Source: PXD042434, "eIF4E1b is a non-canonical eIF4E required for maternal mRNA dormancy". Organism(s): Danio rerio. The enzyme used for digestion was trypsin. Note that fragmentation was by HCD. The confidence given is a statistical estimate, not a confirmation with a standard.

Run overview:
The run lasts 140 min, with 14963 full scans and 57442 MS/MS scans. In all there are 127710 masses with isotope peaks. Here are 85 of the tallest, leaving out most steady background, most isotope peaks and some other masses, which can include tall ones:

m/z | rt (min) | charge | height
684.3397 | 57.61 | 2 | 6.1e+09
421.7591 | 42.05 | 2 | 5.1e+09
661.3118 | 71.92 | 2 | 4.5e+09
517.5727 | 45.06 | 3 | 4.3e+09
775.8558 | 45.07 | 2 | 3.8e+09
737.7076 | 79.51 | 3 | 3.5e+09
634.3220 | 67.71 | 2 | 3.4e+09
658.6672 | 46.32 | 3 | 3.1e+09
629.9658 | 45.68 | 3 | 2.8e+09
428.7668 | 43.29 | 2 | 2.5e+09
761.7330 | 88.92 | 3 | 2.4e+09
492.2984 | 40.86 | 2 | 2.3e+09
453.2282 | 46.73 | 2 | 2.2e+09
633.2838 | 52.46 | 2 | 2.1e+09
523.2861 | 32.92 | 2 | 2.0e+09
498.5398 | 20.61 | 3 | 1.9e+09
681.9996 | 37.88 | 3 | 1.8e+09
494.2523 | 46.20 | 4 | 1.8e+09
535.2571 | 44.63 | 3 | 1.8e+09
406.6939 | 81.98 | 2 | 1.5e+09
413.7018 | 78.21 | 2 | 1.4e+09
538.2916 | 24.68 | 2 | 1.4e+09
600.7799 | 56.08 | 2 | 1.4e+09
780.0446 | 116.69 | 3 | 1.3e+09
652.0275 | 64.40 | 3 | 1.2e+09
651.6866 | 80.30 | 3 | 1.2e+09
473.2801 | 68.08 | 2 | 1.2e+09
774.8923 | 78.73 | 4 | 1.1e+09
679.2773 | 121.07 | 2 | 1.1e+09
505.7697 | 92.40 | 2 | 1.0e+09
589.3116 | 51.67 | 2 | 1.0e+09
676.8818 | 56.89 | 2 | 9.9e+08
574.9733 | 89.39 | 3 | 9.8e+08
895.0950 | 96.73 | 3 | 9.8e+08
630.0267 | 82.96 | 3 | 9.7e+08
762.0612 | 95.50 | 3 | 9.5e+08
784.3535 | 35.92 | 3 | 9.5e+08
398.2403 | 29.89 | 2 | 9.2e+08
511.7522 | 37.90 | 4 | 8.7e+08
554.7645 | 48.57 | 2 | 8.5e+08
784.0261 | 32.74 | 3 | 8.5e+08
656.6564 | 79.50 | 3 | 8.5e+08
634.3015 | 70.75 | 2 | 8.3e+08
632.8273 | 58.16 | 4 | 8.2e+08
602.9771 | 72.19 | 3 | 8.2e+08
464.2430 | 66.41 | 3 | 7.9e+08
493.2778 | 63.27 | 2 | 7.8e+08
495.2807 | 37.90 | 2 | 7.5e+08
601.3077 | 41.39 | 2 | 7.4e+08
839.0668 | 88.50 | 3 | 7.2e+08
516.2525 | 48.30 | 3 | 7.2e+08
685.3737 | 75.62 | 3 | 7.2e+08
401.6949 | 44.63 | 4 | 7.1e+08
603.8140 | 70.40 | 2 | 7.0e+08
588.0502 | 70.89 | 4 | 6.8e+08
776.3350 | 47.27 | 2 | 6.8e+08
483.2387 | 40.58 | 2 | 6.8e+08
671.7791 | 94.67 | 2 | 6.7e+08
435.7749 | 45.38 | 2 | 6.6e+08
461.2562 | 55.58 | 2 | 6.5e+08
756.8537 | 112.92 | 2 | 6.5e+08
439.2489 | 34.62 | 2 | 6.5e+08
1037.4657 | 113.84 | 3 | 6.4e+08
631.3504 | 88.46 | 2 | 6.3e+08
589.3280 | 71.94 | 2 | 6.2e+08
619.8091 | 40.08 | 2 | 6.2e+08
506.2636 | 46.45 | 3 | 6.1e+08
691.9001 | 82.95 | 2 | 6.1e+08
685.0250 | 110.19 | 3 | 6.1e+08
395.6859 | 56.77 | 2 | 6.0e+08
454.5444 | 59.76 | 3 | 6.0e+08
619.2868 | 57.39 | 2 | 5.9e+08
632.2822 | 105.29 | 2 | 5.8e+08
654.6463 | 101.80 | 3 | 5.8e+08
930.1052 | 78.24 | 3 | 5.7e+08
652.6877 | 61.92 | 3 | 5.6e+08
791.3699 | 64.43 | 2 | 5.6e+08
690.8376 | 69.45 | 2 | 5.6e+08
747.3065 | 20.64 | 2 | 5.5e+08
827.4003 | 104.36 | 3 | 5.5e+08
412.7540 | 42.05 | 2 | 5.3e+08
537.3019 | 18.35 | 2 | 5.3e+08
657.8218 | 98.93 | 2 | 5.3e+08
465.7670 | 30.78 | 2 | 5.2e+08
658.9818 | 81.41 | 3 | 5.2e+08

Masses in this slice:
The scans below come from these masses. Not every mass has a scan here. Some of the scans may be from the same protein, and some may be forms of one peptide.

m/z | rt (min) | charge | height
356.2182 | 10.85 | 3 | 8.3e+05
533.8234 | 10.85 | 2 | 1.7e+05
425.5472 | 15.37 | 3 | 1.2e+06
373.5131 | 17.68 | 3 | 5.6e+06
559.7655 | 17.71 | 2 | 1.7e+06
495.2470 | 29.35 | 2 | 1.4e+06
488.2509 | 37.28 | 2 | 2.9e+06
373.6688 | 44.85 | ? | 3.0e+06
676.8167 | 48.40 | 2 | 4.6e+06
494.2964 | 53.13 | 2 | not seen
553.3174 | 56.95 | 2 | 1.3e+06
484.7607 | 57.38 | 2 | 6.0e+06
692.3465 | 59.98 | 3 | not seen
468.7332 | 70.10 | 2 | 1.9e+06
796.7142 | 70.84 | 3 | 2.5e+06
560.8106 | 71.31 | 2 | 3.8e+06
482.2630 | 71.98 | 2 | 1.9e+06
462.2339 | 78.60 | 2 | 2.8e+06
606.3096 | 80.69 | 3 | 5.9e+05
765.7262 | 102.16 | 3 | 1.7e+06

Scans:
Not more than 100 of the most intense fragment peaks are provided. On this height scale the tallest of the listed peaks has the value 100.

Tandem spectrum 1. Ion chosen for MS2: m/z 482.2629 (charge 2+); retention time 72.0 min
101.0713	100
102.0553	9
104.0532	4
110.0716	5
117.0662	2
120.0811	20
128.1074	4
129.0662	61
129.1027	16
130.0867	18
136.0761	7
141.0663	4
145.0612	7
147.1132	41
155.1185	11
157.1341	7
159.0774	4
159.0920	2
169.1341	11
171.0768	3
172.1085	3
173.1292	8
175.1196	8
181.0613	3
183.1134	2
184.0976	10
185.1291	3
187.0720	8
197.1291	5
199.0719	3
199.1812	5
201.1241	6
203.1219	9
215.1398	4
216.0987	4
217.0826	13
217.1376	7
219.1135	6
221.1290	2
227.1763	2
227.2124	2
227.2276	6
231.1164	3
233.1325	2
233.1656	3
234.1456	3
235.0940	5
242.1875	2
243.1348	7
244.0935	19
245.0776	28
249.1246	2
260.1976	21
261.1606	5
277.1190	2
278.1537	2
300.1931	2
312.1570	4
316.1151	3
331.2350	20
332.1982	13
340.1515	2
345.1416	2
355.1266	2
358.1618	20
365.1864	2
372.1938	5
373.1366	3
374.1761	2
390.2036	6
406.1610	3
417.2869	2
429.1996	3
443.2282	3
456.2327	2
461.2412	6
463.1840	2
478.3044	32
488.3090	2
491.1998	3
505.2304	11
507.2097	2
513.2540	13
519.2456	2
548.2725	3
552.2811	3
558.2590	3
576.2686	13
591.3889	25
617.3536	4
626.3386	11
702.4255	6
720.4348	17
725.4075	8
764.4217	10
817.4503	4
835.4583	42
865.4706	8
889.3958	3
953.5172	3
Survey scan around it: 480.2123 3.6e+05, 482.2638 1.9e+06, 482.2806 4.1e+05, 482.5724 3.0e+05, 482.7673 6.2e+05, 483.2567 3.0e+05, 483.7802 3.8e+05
Assigned peaks: 101.0713 is a2, 129.0662 is b2, 835.4583 is y7, 147.1132 is y1, 478.3044 is y4, 245.0776 is int. DE, 591.3889 is y5, 260.1976 is y2, 358.1618 is int. DEL, 331.2350 is y3, 120.0811 is Imm-F, 244.0935 is b3, 130.0867 is y1-NH3, 720.4348 is y6, 129.1027 is y1-H2O, 332.1982 is int. LFA, 217.0826 is int. DE-CO, 505.2304 is int. DELF, 102.0553 is Imm-E, 187.0720 is int. AD, 157.1341 is int. AI-CO, 243.1348 is int. EL, 219.1135 is int. FA, 702.4255 is y6-H2O, 461.2412 is int. ELFA, 390.2036 is int. ELF, 261.1606 is int. LF, 372.1938 is int. ELF-H2O, 159.0774 is int. AD-CO, 216.0987 is a3, 817.4503 is y7-H2O, 215.1398 is int. EL-CO, 185.1291 is int. AI, 233.1656 is int. LF-CO, 373.1366 is b4, 316.1151 is int. ADE, 429.1996 is int. ADEL, 242.1875 is y2-H2O, 340.1515 is int. DEL-H2O, 345.1416 is a4, 355.1266 is b4-H2O
Assignment: GADELFAIK
Confidence in the match: confident
Alternatives: nothing close

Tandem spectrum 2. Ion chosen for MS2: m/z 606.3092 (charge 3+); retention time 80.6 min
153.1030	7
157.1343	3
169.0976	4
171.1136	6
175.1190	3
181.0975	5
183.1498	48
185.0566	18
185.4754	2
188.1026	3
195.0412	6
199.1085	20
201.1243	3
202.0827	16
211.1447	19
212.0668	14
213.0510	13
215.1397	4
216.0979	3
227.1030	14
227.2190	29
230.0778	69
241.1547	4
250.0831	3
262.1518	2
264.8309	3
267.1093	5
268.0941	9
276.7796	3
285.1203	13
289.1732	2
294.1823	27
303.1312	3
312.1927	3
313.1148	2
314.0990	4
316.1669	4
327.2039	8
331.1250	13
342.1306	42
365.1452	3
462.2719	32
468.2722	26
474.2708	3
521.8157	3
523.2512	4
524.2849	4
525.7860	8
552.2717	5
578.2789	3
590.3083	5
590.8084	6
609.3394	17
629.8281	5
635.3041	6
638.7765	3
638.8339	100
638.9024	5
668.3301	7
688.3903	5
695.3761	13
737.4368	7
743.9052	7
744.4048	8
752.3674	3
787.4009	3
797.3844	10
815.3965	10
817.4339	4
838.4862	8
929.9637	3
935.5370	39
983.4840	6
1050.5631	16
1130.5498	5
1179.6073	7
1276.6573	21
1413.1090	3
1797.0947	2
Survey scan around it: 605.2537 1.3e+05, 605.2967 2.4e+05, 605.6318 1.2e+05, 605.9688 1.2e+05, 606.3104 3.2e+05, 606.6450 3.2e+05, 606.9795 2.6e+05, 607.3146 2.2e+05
Assigned peaks: 638.8339 is y11++, 230.0778 is b2, 183.1498 is int. PL-CO, 342.1306 is int. PED, 935.5370 is y8, 462.2719 is y4, 294.1823 is y2, 468.2722 is y8++, 1276.6573 is y11, 199.1085 is int. TP, 211.1447 is int. PL, 609.3394 is y5, 1050.5631 is y9, 202.0827 is a2, 227.1030 is int. PE, 212.0668 is b2-H2O, 213.0510 is b2-NH3, 331.1250 is b3, 695.3761 is y12++, 838.4862 is y7, 327.2039 is int. PTK, 525.7860 is y9++, 744.4048 is y13++ M+1, 1179.6073 is y10, 737.4368 is y6, 668.3301 is int. PEDPTK, 743.9052 is y13++, 590.8084 is y10++ M+1, 171.1136 is int. TP-CO, 181.0975 is int. TP-H2O, 590.3083 is y10++, 629.8281 is y11-H2O++, 552.2717 is int. PLPED, 169.0976 is int. PA, 316.1669 is int. FPA, 314.0990 is b3-NH3, 523.2512 is b5-H2O, 303.1312 is a3, 474.2708 is int. PTKF, 216.0979 is int. NT, 312.1927 is int. TPL, 188.1026 is int. NT-CO, 313.1148 is b3-H2O
Assignment: DNTPLPEDPTKFPAFK
Confidence in the match: confident
Alternatives: nothing close

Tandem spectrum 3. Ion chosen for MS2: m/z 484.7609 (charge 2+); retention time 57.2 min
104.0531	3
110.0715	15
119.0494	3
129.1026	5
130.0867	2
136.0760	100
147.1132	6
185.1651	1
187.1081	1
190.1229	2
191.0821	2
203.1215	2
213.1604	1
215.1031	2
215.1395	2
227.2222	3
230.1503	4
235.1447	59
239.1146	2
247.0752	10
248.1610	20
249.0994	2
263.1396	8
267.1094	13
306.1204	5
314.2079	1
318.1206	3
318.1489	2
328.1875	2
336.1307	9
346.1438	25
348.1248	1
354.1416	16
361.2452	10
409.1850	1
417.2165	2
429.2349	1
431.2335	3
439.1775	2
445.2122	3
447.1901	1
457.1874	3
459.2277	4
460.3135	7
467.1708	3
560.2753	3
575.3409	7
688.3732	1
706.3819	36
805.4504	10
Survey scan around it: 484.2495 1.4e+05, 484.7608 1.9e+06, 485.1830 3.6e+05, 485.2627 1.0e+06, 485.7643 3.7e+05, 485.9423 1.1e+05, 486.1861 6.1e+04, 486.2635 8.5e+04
Assigned peaks: 136.0760 is Imm-Y, 235.1447 is a2, 706.3819 is y6, 346.1438 is int. VMD, 248.1610 is y2, 805.4504 is y7, 247.0752 is int. MD, 361.2452 is y3, 263.1396 is b2, 575.3409 is y5, 460.3135 is y4, 147.1132 is y1, 129.1026 is y1-H2O, 459.2277 is int. MDVI, 230.1503 is y2-H2O, 445.2122 is int. VMDV, 104.0531 is Imm-M, 215.1395 is int. IT, 328.1875 is int. DVI, 130.0867 is y1-NH3, 215.1031 is int. DV, 688.3732 is y6-H2O, 429.2349 is int. DVIT, 314.2079 is int. VIT, 213.1604 is int. VI, 185.1651 is int. VI-CO, 187.1081 is int. DV-CO
Assignment: YVMDVITK
Confidence in the match: confident
Alternatives: nothing close

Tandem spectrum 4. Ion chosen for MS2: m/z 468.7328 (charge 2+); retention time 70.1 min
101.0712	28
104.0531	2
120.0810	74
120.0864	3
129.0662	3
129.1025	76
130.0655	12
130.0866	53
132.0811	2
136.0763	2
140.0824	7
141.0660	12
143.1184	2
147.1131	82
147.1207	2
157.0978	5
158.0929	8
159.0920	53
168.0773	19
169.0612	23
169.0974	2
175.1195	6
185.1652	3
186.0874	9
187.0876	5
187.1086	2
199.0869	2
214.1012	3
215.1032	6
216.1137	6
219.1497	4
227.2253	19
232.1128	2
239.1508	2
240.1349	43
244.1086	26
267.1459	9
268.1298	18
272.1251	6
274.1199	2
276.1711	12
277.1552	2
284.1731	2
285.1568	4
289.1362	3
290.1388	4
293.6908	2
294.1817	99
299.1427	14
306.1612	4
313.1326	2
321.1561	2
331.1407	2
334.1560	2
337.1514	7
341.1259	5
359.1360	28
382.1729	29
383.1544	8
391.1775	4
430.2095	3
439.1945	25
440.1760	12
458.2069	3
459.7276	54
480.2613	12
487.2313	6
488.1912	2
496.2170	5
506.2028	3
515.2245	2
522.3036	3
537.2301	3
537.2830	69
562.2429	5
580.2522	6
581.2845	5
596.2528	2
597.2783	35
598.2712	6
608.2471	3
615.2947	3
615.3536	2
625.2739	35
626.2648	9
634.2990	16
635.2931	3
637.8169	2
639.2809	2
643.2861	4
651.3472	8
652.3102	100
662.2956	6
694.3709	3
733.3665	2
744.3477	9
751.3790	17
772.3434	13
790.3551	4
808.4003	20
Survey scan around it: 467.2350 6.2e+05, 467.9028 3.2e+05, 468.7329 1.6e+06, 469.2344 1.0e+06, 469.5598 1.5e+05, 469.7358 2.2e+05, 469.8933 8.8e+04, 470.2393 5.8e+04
Assigned peaks: 652.3102 is y5, 294.1817 is y2, 147.1131 is y1, 129.1025 is y1-H2O, 120.0810 is Imm-F, 537.2830 is y4, 459.7276 is p-H2O++, 130.0866 is y1-NH3, 159.0920 is Imm-W, 625.2739 is b6-H2O, 382.1729 is b4-H2O, 101.0712 is a1, 359.1360 is int. DGW, 244.1086 is int. GW, 439.1945 is b5-H2O, 169.0612 is b2-NH3, 808.4003 is y7, 168.0773 is b2-H2O, 268.1298 is b3-NH3, 751.3790 is y6, 634.2990 is y5-H2O, 772.3434 is b7-H2O, 440.1760 is b5-NH3, 480.2613 is y3, 276.1711 is y2-H2O, 186.0874 is b2, 267.1459 is b3-H2O, 158.0929 is a2, 383.1544 is b4-NH3, 272.1251 is int. GVD, 216.1137 is int. GW-CO, 215.1032 is int. VD, 157.0978 is int. GV, 643.2861 is b6, 306.1612 is int. WF-CO, 391.1775 is int. GWF, 790.3551 is b7, 285.1568 is b3, 458.2069 is int. VDGW, 506.2028 is int. DGWF, 334.1560 is int. WF, 277.1552 is y2-NH3, 187.1086 is int. VD-CO, 733.3665 is y6-H2O
Assignment: QGVDGWFK
Confidence in the match: confident
Alternatives: nothing close

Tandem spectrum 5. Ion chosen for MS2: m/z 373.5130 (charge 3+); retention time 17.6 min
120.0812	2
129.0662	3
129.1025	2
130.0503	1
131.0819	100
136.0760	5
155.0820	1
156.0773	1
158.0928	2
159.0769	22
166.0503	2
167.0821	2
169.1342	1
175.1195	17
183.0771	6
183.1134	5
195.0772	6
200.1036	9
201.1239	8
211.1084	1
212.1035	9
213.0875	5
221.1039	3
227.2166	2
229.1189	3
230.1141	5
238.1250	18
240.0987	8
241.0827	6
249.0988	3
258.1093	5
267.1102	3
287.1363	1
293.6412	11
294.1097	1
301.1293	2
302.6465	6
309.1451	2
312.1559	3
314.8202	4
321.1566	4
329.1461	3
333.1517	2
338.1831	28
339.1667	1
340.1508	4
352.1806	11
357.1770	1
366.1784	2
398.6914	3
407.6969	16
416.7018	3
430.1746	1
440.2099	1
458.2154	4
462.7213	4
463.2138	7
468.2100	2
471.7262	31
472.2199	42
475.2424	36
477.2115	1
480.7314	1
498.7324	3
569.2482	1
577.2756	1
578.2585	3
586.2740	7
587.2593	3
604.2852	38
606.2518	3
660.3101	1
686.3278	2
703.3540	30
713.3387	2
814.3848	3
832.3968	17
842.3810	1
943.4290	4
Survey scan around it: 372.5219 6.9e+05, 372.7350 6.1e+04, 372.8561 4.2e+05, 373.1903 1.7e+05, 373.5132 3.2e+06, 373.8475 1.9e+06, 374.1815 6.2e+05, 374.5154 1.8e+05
Assigned peaks: 131.0819 is a2, 472.2199 is y7-NH3++, 604.2852 is y4, 475.2424 is y3, 471.7262 is y7-H2O++, 703.3540 is y5, 338.1831 is y2, 159.0769 is b2, 238.1250 is y3++, 832.3968 is y6, 175.1195 is y1, 407.6969 is y6-H2O++, 293.6412 is y4-H2O++, 352.1806 is y5++, 200.1036 is int. AQ, 201.1239 is int. EV-CO, 240.0987 is int. QE-H2O, 586.2740 is y4-H2O, 302.6465 is y4++, 230.1141 is int. QE-CO, 258.1093 is int. QE, 136.0760 is Imm-Y, 943.4290 is y7-NH3, 458.2154 is y3-NH3, 321.1566 is y2-NH3, 814.3848 is y6-H2O, 416.7018 is y6++, 229.1189 is int. EV, 249.0988 is int. EH-H2O, 329.1461 is int. AQE, 267.1102 is int. EH, 587.2593 is y4-NH3, 366.1784 is int. VEH, 686.3278 is y5-NH3, 301.1293 is int. HY, 158.0928 is y1-NH3, 357.1770 is int. QEV, 339.1667 is int. QEV-H2O, 430.1746 is int. EHY, 211.1084 is int. EV-H2O, 287.1363 is b3, 480.7314 is y7++
Assignment: SAQEVEHYR
Confidence in the match: confident
Alternatives: nothing close

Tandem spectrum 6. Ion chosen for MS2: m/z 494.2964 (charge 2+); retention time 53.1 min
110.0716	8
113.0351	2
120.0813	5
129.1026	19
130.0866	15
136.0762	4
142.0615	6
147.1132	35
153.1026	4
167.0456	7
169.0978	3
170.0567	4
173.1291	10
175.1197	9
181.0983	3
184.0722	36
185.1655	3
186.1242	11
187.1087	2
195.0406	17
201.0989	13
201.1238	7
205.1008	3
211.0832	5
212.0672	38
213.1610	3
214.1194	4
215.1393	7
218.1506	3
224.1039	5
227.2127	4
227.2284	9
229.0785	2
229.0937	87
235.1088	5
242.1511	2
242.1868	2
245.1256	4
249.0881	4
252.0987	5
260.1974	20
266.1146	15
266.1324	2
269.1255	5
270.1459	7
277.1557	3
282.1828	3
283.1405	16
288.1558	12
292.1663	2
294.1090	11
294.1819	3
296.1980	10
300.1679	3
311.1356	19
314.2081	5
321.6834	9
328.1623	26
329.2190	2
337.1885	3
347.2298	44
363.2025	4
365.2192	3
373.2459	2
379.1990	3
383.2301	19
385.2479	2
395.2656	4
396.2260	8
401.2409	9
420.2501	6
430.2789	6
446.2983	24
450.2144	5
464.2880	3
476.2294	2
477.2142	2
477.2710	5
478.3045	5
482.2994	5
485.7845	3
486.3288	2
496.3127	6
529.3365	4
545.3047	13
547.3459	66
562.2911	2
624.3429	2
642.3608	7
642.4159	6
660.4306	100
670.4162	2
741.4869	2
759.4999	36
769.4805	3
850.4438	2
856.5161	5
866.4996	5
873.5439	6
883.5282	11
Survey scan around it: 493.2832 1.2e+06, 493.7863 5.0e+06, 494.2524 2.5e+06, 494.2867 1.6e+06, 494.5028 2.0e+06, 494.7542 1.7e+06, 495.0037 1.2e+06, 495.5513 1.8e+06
Assigned peaks: 660.4306 is y6, 229.0937 is b2, 547.3459 is y5, 347.2298 is y3, 212.0672 is b2-NH3, 759.4999 is y7, 147.1132 is y1, 328.1623 is b3, 446.2983 is y4, 260.1974 is y2, 311.1356 is b3-NH3, 129.1026 is y1-H2O, 130.0866 is y1-NH3, 201.0989 is a2, 288.1558 is int. TVS, 186.1242 is int. NV-CO, 173.1291 is int. TV-CO, 296.1980 is int. VLT-H2O, 401.2409 is int. LTVS, 270.1459 is int. TVS-H2O, 201.1238 is int. TV, 215.1393 is y4-NH3++, 642.4159 is y6-H2O, 873.5439 is y8, 314.2081 is int. VLT, 211.0832 is b2-H2O, 856.5161 is y8-NH3, 214.1194 is int. NV, 529.3365 is y5-H2O, 185.1655 is int. VL-CO, 213.1610 is int. VL, 300.1679 is a3, 485.7845 is p-NH3++, 169.0978 is int. VS-H2O, 329.2190 is y3-H2O, 741.4869 is y7-H2O, 242.1868 is y2-H2O, 624.3429 is b6-NH3, 187.1087 is int. VS
Assignment: NNVLTVSIK
Confidence in the match: confident
Alternatives: nothing close

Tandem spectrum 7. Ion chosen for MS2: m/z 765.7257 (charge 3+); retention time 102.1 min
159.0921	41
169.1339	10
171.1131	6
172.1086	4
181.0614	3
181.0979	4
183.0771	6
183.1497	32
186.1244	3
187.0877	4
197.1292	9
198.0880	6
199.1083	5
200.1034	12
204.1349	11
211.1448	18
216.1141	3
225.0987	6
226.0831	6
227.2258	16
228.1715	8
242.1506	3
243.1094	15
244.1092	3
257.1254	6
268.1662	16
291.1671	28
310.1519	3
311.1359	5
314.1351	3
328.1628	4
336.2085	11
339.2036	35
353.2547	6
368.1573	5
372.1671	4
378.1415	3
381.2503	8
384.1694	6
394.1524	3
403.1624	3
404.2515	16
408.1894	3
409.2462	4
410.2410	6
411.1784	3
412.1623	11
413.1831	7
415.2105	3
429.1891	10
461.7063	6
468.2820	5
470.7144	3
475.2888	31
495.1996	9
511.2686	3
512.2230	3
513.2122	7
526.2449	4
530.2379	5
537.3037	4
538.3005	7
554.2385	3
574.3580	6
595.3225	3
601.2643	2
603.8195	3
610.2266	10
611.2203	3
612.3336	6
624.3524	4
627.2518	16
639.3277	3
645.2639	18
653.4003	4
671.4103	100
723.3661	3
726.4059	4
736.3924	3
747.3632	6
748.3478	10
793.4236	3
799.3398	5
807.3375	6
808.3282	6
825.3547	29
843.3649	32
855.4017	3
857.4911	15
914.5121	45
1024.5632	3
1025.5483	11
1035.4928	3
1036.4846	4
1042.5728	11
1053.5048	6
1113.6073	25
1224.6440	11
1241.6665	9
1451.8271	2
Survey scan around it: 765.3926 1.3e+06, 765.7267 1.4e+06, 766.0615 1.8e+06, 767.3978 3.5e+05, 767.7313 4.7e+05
Assigned peaks: 671.4103 is y7, 914.5121 is y9, 159.0921 is Imm-W, 339.2036 is int. PIQ, 183.1497 is int. PI-CO, 843.3649 is b7, 475.2888 is y5, 825.3547 is b7-H2O, 291.1671 is y3, 1113.6073 is y11, 211.1448 is int. PI, 645.2639 is b5, 404.2515 is y4, 627.2518 is b5-H2O, 268.1662 is int. PVA, 857.4911 is y8, 243.1094 is b2, 200.1034 is int. QA, 412.1623 is b3-NH3, 1042.5728 is y10, 1224.6440 is y12-NH3, 1025.5483 is y10-NH3, 204.1349 is y2, 336.2085 is y7++, 429.1891 is b3, 169.1339 is int. PV-CO, 1241.6665 is y12, 197.1292 is int. PV, 381.2503 is int. PVAL, 538.3005 is int. PIQAQ, 513.2122 is b4-NH3, 225.0987 is b2-H2O, 1053.5048 is b9, 410.2410 is int. PIQA, 257.1254 is int. AQG, 226.0831 is b2-NH3, 612.3336 is y12-H2O++, 171.1131 is int. VA, 574.3580 is y6, 199.1083 is int. PT, 468.2820 is int. PVALS, 530.2379 is b4, 726.4059 is y14++, 181.0979 is int. PT-H2O, 409.2462 is int. PTPI, 1036.4846 is b9-NH3, 372.1671 is int. QGW, 328.1628 is int. QAQ, 172.1086 is int. QA-CO, 537.3037 is int. PTPIQ, 653.4003 is y7-H2O, 595.3225 is int. PIQAQG, 244.1092 is int. GW, 403.1624 is int. WTD, 411.1784 is b3-H2O, 1035.4928 is b9-H2O, 242.1506 is int. IQ, 1024.5632 is y10-H2O, 314.1351 is int. TDP, 186.1244 is y2-H2O, 216.1141 is int. GW-CO, 512.2230 is b4-H2O
Assignment: QNWTDPTPIQAQGWPVALSGK isolated at M+1
Confidence in the match: confident
Alternatives: nothing close

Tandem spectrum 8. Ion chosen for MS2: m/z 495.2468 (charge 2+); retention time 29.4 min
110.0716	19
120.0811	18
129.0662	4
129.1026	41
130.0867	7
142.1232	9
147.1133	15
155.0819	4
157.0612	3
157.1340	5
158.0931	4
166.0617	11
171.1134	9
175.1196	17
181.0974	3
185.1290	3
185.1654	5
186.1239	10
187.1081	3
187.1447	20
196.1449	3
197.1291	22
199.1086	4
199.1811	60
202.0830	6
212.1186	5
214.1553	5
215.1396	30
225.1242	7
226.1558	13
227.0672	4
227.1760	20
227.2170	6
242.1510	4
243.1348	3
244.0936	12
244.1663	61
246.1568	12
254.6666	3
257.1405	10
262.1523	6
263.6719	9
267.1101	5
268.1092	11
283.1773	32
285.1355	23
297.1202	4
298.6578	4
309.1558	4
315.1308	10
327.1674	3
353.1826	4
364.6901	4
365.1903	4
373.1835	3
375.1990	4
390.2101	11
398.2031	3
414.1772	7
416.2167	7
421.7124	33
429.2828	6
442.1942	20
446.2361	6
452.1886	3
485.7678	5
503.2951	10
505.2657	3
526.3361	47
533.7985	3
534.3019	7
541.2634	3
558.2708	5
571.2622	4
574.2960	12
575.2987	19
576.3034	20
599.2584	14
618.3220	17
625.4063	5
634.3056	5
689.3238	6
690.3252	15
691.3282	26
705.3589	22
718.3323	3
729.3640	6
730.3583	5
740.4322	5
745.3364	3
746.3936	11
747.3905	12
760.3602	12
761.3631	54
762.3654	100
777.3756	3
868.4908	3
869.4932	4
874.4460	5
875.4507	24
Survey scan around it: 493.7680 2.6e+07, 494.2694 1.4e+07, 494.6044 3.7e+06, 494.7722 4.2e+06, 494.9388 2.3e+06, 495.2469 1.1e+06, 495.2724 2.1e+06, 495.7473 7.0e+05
Assigned peaks: 244.1663 is y2, 129.1026 is y1-H2O, 421.7124 is y7++, 285.1355 is b2, 705.3589 is y6, 110.0716 is Imm-H, 120.0811 is Imm-F, 147.1133 is y1, 599.2584 is b5, 226.1558 is y2-H2O, 257.1405 is a2, 315.1308 is int. EAN, 130.0867 is y1-NH3, 414.1772 is b3, 353.1826 is y6++, 297.1202 is int. EAN-H2O, 571.2622 is a5, 452.1886 is int. HEAN
Assignment: FHEANFPK
Confidence in the match: confident
Alternatives: nothing close
Apparently also in the isolation window: LLADQAEAR (2+), giving 175.1196 is y1, 227.1760 is b2, 246.1568 is y2, 375.1990 is y3, 446.2361 is y4, 574.2960 is y5, 689.3238 is y6, 760.3602 is y7

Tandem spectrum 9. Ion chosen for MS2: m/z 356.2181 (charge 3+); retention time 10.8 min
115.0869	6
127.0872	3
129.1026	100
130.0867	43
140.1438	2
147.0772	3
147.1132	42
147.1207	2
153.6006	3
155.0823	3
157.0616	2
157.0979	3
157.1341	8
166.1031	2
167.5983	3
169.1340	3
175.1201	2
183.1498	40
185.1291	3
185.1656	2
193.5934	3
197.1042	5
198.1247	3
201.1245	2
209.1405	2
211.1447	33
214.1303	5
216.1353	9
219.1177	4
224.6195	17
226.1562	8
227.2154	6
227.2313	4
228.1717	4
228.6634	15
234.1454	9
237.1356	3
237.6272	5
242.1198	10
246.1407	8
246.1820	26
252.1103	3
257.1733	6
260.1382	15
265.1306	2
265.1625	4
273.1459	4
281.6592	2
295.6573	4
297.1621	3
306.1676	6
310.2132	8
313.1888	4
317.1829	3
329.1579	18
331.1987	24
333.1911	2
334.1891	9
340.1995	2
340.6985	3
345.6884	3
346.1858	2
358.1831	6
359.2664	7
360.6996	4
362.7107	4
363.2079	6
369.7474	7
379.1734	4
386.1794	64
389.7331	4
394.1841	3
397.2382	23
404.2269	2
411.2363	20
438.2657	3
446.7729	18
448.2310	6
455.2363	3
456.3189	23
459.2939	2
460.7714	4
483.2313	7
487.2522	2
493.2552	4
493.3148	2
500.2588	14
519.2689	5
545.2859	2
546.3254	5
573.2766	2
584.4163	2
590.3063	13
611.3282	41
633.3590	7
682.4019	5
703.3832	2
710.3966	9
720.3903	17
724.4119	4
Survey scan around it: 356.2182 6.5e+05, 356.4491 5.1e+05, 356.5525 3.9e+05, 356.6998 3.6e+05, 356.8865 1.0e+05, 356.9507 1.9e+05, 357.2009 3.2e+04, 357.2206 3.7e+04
Assigned peaks: 129.1026 is y1-H2O, 386.1794 is b4, 130.0867 is y1-NH3, 147.1132 is y1, 611.3282 is b6, 246.1820 is y2, 456.3189 is y4, 411.2363 is b8++, 329.1579 is b3, 228.6634 is y4++, 242.1198 is b5++, 310.2132 is int. PIV, 483.2313 is b5, 369.7474 is y7++, 359.2664 is y3, 306.1676 is b6++, 358.1831 is a4, 197.1042 is b2-NH3, 214.1303 is b2, 228.1717 is y2-H2O, 460.7714 is b9++, 297.1621 is b6-H2O++, 193.5934 is b4++, 345.6884 is b7-H2O++, 455.2363 is a5, 584.4163 is y5
Assignment: GRDGPKPIVK
Confidence in the match: confident
Alternatives: nothing close

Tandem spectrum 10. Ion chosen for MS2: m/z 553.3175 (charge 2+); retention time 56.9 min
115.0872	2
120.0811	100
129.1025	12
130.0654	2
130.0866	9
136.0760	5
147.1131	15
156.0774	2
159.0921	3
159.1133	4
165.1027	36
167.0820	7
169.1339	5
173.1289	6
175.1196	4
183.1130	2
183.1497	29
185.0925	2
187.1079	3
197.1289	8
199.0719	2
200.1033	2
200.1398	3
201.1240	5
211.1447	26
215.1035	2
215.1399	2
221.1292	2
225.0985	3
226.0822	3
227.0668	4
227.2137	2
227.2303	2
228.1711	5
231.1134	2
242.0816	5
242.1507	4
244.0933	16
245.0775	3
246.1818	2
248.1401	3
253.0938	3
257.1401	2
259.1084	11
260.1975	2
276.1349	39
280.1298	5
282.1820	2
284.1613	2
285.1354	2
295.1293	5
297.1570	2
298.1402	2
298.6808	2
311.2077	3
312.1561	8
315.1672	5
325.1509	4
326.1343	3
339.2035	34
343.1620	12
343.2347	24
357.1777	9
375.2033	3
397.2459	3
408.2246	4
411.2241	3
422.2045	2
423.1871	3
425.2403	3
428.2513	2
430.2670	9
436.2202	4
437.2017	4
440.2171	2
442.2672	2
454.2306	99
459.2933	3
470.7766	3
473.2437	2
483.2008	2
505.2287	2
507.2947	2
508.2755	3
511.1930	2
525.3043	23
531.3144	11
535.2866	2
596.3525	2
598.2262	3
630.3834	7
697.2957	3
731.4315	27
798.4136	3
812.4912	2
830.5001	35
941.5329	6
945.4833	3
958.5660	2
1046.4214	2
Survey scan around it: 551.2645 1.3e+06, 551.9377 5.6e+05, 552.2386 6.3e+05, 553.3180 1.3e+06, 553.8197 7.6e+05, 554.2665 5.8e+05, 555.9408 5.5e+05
Assigned peaks: 120.0811 is Imm-F, 276.1349 is b2, 830.5001 is y8, 731.4315 is y7, 343.2347 is y3, 147.1131 is y1, 129.1025 is y1-H2O, 531.3144 is y5, 259.1084 is b2-NH3, 430.2670 is y4, 130.0866 is y1-NH3, 630.3834 is y6, 941.5329 is y9-NH3, 228.1711 is y2-H2O, 470.7766 is y9-H2O++, 248.1401 is a2, 375.2033 is b3, 284.1613 is int. SPV, 812.4912 is y8-H2O, 958.5660 is y9, 428.2513 is int. QVTV, 246.1818 is y2
Assignment: FQVTVTSPVK
Confidence in the match: confident
Alternatives: nothing close

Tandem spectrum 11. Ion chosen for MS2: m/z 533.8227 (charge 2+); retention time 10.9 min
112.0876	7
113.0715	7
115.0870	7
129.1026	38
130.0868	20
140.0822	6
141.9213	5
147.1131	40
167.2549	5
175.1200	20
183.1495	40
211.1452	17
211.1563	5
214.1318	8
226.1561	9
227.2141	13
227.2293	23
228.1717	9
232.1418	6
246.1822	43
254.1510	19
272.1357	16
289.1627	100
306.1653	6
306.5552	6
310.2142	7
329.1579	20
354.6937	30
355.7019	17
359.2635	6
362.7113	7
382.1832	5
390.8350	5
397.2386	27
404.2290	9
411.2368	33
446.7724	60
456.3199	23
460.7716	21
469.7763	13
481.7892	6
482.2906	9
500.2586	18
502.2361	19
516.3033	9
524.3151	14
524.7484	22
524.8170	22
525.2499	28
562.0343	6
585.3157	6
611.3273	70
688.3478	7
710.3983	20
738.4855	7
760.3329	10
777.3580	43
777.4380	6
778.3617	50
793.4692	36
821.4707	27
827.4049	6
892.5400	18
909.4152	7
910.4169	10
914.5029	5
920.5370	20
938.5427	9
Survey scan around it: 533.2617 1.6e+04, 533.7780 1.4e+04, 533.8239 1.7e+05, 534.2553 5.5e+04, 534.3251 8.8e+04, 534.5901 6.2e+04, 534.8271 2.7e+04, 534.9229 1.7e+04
Same neutral mass as scan 9, at another charge and at about the same time. The peaks in common include scan 9's b6, b6++, b8++, b9++, y1, y2, y3 and y4.
Assigned peaks: 611.3273 is b6, 246.1822 is y2, 147.1131 is y1, 129.1026 is y1-H2O, 793.4692 is a8, 411.2368 is b8++, 354.6937 is b7++, 821.4707 is b8, 456.3199 is y4, 524.8170 is p-H2O++, 460.7716 is b9++, 920.5370 is b9, 329.1579 is b3, 130.0868 is y1-NH3, 892.5400 is a9, 228.1717 is y2-H2O, 214.1318 is b2, 112.0876 is Imm-R-NH3, 310.2142 is int. PIV, 738.4855 is y7, 306.1653 is b6++, 359.2635 is y3
Assignment: GRDGPKPIVK
Confidence in the match: confident
Alternatives: nothing close

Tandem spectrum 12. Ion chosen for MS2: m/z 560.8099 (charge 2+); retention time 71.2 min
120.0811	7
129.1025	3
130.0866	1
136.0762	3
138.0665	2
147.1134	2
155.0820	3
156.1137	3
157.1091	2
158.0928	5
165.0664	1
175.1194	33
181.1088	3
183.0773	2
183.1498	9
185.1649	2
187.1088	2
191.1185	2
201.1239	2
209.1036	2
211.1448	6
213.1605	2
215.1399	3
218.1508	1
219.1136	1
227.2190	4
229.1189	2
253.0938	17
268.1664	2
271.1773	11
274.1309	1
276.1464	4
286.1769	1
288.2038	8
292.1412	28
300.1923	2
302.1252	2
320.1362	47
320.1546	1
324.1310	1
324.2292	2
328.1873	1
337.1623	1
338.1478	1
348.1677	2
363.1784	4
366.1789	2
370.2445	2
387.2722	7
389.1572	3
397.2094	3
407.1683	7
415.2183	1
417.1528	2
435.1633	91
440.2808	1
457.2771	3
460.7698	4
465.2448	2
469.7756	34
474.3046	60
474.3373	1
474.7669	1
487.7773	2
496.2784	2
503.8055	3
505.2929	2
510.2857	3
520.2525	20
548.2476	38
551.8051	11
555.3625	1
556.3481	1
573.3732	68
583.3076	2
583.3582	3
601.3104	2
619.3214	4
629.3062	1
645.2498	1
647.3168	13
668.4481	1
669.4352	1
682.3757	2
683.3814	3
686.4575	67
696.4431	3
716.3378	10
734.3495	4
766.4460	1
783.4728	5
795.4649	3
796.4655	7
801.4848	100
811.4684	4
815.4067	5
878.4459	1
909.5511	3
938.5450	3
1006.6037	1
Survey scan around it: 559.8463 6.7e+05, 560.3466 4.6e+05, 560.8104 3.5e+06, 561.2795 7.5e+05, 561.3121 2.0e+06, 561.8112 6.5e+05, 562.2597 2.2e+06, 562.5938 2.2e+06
Assigned peaks: 801.4848 is y7, 435.1633 is b4, 573.3732 is y5, 686.4575 is y6, 474.3046 is y4, 320.1362 is b3, 548.2476 is b5, 469.7756 is y8++, 175.1194 is y1, 292.1412 is a3, 520.2525 is a5, 253.0938 is int. HD, 647.3168 is b6, 551.8051 is p-H2O++, 271.1773 is y2-NH3, 716.3378 is b7-H2O, 288.2038 is y2, 387.2722 is y3, 407.1683 is a4, 158.0928 is y1-NH3, 783.4728 is y7-H2O, 815.4067 is b8-H2O, 460.7698 is y8-H2O++, 734.3495 is b7, 619.3214 is a6, 457.2771 is y4-NH3, 181.1088 is int. AH-CO, 155.0820 is a2, 938.5450 is y8, 417.1528 is b4-H2O, 366.1789 is int. HDL, 505.2929 is y9++, 302.1252 is b3-H2O, 229.1189 is int. DL, 209.1036 is int. AH, 300.1923 is int. LVS, 185.1649 is int. LV-CO, 370.2445 is y3-NH3, 187.1088 is int. VS, 183.0773 is b2, 157.1091 is y1-H2O, 213.1605 is int. LV, 465.2448 is b9-NH3++, 268.1664 is int. VSV-H2O, 201.1239 is int. DL-CO, 556.3481 is y5-NH3, 555.3625 is y5-H2O, 669.4352 is y6-NH3, 668.4481 is y6-H2O, 324.1310 is int. AHD, 328.1873 is int. DLV, 165.0664 is b2-H2O, 415.2183 is int. DLVS, 286.1769 is int. VSV, 629.3062 is b6-H2O
Assignment: [-17.0265]-QAHDLVSVLR
Confidence in the match: confident
Alternatives: nothing close

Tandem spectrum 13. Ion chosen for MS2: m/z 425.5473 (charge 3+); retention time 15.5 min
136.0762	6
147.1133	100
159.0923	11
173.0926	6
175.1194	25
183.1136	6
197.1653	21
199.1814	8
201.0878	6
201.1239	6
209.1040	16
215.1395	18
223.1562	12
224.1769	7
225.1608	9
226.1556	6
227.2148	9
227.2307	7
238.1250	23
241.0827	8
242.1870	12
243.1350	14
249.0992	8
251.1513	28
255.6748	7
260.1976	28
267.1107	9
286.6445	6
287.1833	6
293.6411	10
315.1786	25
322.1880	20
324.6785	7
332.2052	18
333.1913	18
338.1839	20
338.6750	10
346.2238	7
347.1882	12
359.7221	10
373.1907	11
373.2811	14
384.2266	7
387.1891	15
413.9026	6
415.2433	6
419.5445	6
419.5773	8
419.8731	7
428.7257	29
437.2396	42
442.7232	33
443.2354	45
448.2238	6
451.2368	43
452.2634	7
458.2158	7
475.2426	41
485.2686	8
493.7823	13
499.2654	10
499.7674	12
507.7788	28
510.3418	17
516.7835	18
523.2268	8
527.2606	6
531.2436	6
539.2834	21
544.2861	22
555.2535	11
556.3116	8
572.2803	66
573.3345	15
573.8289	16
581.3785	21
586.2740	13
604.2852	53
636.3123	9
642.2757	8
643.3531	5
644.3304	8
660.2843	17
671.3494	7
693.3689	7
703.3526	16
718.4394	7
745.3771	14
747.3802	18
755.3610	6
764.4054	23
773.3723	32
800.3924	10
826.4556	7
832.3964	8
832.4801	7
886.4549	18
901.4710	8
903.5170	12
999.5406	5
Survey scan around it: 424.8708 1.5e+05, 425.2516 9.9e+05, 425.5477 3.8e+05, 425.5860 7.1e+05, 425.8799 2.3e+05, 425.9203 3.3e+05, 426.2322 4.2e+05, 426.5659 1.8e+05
Relative to scan 5, the neutral mass is about 156.10 Da heavier. The peaks in common include scan 5's y1, y2, y3, y3++, y4, y5 and y6. Moved by the same mass: that scan's b2 to 315.1786 (b3 here), b3 to 443.2354 (b4 here).
Assigned peaks: 572.2803 is b5, 604.2852 is y4, 443.2354 is b4, 475.2426 is y3, 315.1786 is b3, 175.1194 is y1, 238.1250 is y3++, 544.2861 is a5, 338.1839 is y2, 703.3526 is y5, 586.2740 is y4-H2O, 555.2535 is b5-NH3, 800.3924 is b7, 293.6411 is y4-H2O++, 832.3964 is y6, 458.2158 is y3-NH3, 671.3494 is b6, 419.8731 is p-NH3+++, 136.0762 is Imm-Y, 419.5445 is p-H2O+++, 287.1833 is a3, 415.2433 is a4, 286.6445 is b5++, 643.3531 is a6
Assignment: RSAQEVEHYR
Confidence in the match: confident
Alternatives: nothing close
Apparently also in the isolation window: KLEANHAHLIK (3+), giving 147.1133 is y1, 242.1870 is b2, 260.1976 is y2, 373.2811 is y3, 510.3418 is y4, 556.3116 is b5, 581.3785 is y5, 693.3689 is b6, 718.4394 is y6, 764.4054 is b7, 832.4801 is y7, 901.4710 is b8, 903.5170 is y8

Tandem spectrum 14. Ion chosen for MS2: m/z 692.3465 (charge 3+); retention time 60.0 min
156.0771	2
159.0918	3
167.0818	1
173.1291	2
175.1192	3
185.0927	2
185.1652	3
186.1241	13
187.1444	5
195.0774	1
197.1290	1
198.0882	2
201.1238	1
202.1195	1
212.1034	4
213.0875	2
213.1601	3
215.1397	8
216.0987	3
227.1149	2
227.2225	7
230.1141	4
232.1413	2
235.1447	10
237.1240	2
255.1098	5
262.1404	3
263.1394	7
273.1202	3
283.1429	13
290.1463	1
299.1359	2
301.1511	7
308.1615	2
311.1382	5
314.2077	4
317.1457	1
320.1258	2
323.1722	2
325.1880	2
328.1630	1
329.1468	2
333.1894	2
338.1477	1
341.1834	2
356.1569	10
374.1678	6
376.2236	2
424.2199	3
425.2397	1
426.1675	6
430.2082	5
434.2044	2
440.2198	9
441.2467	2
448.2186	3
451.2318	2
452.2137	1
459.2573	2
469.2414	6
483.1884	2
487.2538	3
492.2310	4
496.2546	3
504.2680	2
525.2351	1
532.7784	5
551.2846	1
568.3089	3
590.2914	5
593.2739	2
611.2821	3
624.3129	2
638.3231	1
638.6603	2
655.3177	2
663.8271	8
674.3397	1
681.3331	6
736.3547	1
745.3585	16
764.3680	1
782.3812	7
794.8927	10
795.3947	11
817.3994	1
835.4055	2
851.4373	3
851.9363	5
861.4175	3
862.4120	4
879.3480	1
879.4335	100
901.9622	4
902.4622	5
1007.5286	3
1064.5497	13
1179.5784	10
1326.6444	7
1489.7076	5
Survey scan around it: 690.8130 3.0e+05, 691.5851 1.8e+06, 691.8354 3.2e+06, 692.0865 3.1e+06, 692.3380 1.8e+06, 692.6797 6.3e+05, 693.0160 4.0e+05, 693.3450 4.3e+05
Assigned peaks: 879.4335 is y8, 745.3585 is y13++, 186.1241 is int. GK, 283.1429 is int. YF-CO, 1064.5497 is y10, 795.3947 is y14++ M+1, 356.1569 is b4-H2O, 1179.5784 is y11, 794.8927 is y14++, 235.1447 is int. VY-CO, 440.2198 is y8++, 215.1397 is int. TL, 663.8271 is y12++, 263.1394 is int. VY, 1326.6444 is y12, 782.3812 is y7, 301.1511 is int. DGK, 469.2414 is b5-H2O, 681.3331 is y6, 374.1678 is b4, 426.1675 is int. YFD, 851.9363 is y15++ M+1, 311.1382 is int. YF, 255.1098 is b3-H2O, 590.2914 is y11++, 902.4622 is y16++ M+1, 532.7784 is y10++, 1489.7076 is y13, 187.1444 is int. TL-CO, 314.2077 is int. TLV, 862.4120 is y8-NH3, 212.1034 is int. QT-H2O, 230.1141 is int. QT, 901.9622 is y16++, 175.1192 is y1, 216.0987 is int. SQ, 851.4373 is y15++, 496.2546 is y4, 213.1601 is int. LV, 273.1202 is b3, 487.2538 is b5, 448.2186 is int. FDGK, 185.1652 is int. LV-CO, 568.3089 is b6-H2O, 861.4175 is y8-H2O, 1007.5286 is y9, 624.3129 is y5, 299.1359 is int. SQT-H2O, 376.2236 is int. LVY, 333.1894 is y3, 504.2680 is y9++, 459.2573 is a5, 198.0882 is int. SQ-H2O, 483.1884 is int. YFDG, 232.1413 is y2, 655.3177 is y12-NH3++, 320.1258 is int. FDG, 317.1457 is int. SQT, 525.2351 is int. VYFD, 197.1290 is int. TL-H2O, 202.1195 is int. QT-CO, 764.3680 is y7-H2O, 736.3547 is y13-H2O++, 638.3231 is b12-H2O++
Assignment: GSQTLVYFDGKPTGQYTGR
Confidence in the match: confident
Alternatives: nothing close

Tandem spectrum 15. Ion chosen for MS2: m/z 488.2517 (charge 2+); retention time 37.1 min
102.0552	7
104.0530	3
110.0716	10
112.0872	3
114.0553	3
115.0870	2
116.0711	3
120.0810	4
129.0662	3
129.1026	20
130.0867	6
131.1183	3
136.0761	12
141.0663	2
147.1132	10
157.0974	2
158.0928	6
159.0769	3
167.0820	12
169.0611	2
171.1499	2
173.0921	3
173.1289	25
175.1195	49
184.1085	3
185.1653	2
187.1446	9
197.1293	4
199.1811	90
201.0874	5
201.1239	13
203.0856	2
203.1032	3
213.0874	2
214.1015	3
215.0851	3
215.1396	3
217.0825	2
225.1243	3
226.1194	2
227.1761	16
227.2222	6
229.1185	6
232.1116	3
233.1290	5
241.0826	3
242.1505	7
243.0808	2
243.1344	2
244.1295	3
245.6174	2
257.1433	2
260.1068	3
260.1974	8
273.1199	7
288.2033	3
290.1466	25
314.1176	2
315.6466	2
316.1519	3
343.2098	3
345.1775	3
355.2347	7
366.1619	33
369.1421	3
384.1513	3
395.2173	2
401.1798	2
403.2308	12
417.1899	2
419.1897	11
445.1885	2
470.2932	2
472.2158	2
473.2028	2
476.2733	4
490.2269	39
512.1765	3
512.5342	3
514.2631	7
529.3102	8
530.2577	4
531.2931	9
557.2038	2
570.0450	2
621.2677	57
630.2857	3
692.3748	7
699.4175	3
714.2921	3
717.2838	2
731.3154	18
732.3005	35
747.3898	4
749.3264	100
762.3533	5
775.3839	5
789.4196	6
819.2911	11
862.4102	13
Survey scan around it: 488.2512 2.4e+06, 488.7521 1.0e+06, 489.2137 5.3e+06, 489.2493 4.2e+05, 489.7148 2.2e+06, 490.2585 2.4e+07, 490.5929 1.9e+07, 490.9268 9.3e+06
Assigned peaks: 749.3264 is y6, 199.1811 is a2, 621.2677 is y5, 175.1195 is y1, 490.2269 is y4, 732.3005 is y6-NH3, 366.1619 is y6-H2O++, 290.1466 is y2, 731.3154 is y6-H2O, 227.1761 is b2, 862.4102 is y7, 419.1897 is y3, 102.0552 is Imm-E, 273.1199 is y2-NH3, 242.1505 is int. IQ, 355.2347 is b3, 158.0928 is y1-NH3, 201.0874 is int. AE, 112.0872 is Imm-R-NH3, 232.1116 is int. QM-CO, 104.0530 is Imm-M, 260.1068 is int. QM, 173.0921 is int. AE-CO, 473.2028 is y4-NH3, 203.0856 is int. MA, 401.1798 is y3-H2O, 472.2158 is y4-H2O, 245.6174 is y4++
Assignment: LIQMAEDR
Confidence in the match: confident
Alternatives: nothing close

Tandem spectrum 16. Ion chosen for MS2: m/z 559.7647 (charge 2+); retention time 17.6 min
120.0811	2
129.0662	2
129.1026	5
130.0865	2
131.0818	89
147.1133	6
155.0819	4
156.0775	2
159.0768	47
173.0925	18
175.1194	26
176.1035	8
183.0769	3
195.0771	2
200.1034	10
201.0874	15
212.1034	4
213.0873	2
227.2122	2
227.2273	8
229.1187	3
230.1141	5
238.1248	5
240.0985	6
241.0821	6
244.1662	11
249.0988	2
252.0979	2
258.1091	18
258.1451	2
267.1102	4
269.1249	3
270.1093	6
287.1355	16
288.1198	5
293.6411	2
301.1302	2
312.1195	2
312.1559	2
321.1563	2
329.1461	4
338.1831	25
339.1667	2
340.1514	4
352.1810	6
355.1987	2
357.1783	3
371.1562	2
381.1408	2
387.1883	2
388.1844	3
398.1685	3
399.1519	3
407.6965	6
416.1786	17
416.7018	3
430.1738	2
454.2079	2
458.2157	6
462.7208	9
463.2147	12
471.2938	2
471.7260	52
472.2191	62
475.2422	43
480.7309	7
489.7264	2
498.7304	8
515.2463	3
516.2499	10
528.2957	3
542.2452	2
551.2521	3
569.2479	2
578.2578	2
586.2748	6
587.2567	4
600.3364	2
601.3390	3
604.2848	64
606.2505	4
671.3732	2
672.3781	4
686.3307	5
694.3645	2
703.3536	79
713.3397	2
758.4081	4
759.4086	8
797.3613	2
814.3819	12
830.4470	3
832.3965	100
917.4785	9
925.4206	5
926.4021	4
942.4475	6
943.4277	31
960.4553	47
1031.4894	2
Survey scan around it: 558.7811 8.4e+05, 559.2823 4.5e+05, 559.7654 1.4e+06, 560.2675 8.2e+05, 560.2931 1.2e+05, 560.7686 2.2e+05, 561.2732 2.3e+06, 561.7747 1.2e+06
Same neutral mass as scan 5, at another charge and at about the same time. Shared peaks include scan 5's y2, y3, y4, y5, y5++, y6, y6++ and y7++.
Assigned peaks: 832.3965 is y6, 131.0818 is a2, 703.3536 is y5, 604.2848 is y4, 472.2191 is y7-NH3++, 471.7260 is y7-H2O++, 960.4553 is y7, 159.0768 is b2, 475.2422 is y3, 943.4277 is y7-NH3, 175.1194 is y1, 338.1831 is y2, 258.1091 is int. QE, 416.1786 is b4, 287.1355 is b3, 814.3819 is y6-H2O, 516.2499 is y8++, 200.1034 is int. AQ, 480.7309 is y7++, 586.2748 is y4-H2O, 942.4475 is y7-H2O, 407.6965 is y6-H2O++, 352.1810 is y5++, 458.2157 is y3-NH3, 240.0985 is int. QE-H2O, 270.1093 is b3-NH3, 230.1141 is int. QE-CO, 686.3307 is y5-NH3, 329.1461 is int. AQE, 267.1102 is int. EH, 587.2567 is y4-NH3, 926.4021 is b8-H2O, 357.1783 is int. QEV, 515.2463 is b5, 388.1844 is a4, 551.2521 is p-NH3++, 416.7018 is y6++, 269.1249 is b3-H2O, 229.1187 is int. EV, 399.1519 is b4-NH3, 398.1685 is b4-H2O, 1031.4894 is y8, 321.1563 is y2-NH3, 293.6411 is y4-H2O++, 430.1738 is int. EHY, 339.1667 is int. QEV-H2O, 249.0988 is int. EH-H2O, 301.1302 is int. HY
Assignment: SAQEVEHYR
Confidence in the match: confident
Alternatives: nothing close
Apparently also in the isolation window: AESASAEVQPK (2+), giving 147.1133 is y1, 201.0874 is b2, 244.1662 is y2, 288.1198 is b3, 471.2938 is y4, 600.3364 is y5, 671.3732 is y6, 758.4081 is y7

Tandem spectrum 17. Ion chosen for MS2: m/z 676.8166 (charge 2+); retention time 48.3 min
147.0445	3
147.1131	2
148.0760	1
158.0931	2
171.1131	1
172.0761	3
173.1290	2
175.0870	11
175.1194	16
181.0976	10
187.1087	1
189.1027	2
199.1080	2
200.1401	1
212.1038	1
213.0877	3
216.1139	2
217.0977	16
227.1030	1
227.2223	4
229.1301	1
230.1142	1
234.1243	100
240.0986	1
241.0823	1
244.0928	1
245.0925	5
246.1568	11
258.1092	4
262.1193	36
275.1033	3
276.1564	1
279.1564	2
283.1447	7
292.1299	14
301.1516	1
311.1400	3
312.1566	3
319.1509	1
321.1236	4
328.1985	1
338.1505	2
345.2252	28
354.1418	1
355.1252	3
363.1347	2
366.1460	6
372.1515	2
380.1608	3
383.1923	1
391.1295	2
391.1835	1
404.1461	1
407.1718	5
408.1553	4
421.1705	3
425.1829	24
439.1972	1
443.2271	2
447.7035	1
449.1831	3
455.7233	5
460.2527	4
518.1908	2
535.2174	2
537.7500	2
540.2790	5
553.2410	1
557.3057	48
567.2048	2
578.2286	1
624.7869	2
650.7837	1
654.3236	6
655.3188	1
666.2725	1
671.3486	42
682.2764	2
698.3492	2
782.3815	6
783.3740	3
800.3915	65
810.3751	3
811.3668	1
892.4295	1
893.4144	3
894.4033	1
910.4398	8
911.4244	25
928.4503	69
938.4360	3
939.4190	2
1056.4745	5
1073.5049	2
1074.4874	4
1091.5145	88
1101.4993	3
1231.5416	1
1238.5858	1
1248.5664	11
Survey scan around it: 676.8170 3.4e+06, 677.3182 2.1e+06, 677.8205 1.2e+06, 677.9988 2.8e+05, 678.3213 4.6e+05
Assigned peaks: 234.1243 is a2, 1091.5145 is y9, 928.4503 is y8, 800.3915 is y7, 557.3057 is y5, 671.3486 is y6, 262.1193 is b2, 345.2252 is y3, 911.4244 is y8-NH3, 425.1829 is b3, 175.1194 is y1, 292.1299 is int. YQ, 246.1568 is y2, 910.4398 is y8-H2O, 283.1447 is int. FY-CO, 782.3815 is y7-H2O, 654.3236 is y6-NH3, 540.2790 is y5-NH3, 407.1718 is b3-H2O, 245.0925 is b2-NH3, 455.7233 is y8-H2O++, 460.2527 is y4, 258.1092 is int. QE, 1074.4874 is y9-NH3, 408.1553 is b3-NH3, 213.0877 is int. PD, 421.1705 is int. YQE, 312.1566 is int. PDV, 311.1400 is int. FY, 372.1515 is int. QEN, 443.2271 is y4-NH3, 158.0931 is y1-NH3, 535.2174 is int. YQEN, 279.1564 is y5++, 537.7500 is y9-NH3++, 1073.5049 is y9-H2O, 240.0986 is int. QE-H2O, 244.0928 is int. EN, 383.1923 is int. PDVA, 212.1038 is int. NP, 230.1142 is int. QE-CO, 328.1985 is y3-NH3, 171.1131 is int. VA, 229.1301 is y2-NH3, 439.1972 is int. FYQ, 553.2410 is b4, 1238.5858 is y10, 354.1418 is int. QEN-H2O
Assignment: NFYQENPDVAR
Confidence in the match: confident
Alternatives: nothing close

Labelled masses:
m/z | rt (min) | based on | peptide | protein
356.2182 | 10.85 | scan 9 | GRDGPKPIVK | ddx5
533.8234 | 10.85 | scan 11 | GRDGPKPIVK | ddx5
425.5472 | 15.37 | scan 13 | RSAQEVEHYR | ddx5
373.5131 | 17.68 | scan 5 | SAQEVEHYR | ddx5
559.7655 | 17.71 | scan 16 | SAQEVEHYR | ddx5
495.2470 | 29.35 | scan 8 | FHEANFPK | ddx5
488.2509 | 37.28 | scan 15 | LIQMAEDR | ddx5
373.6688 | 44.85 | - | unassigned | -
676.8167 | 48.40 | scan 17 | NFYQENPDVAR | ddx5
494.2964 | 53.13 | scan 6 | NNVLTVSIK | prkcbb
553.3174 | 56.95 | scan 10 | FQVTVTSPVK | f11r.1
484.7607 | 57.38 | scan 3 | YVMDVITK | ddx5
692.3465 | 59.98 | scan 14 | GSQTLVYFDGKPTGQYTGR | f11r.1
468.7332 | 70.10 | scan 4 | QGVDGWFK | prkcbb
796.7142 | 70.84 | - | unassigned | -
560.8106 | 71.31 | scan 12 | [-17.0265]-QAHDLVSVLR | ddx5
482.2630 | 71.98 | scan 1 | GADELFAIK | prkcbb
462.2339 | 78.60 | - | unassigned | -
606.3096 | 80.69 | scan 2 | DNTPLPEDPTKFPAFK | f11r.1
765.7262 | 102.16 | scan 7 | QNWTDPTPIQAQGWPVALSGK isolated at M+1 | ddx5

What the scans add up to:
- Scans 1, 4 and 6: 3 peptides of Protein kinase C beta type (prkcbb, Q7SY24). These scans cover residues 169-177, 268-275 and 360-368 of its 670 residues.
- Scans 2, 10 and 14: 3 peptides of F11 receptor, tandem duplicate 1 isoform X1 (f11r.1, A0AC58JHH1). These scans cover residues 19-28, 60-78 and 159-174 of its 308 residues.
- Scans 3, 5, 7, 8, 9, 11, 12, 13, 15, 16 and 17: 9 peptides of RNA helicase (ddx5, F1Q5L6). These scans cover residues 59-79, 88-134, 454-463 and 473-480 of its 617 residues.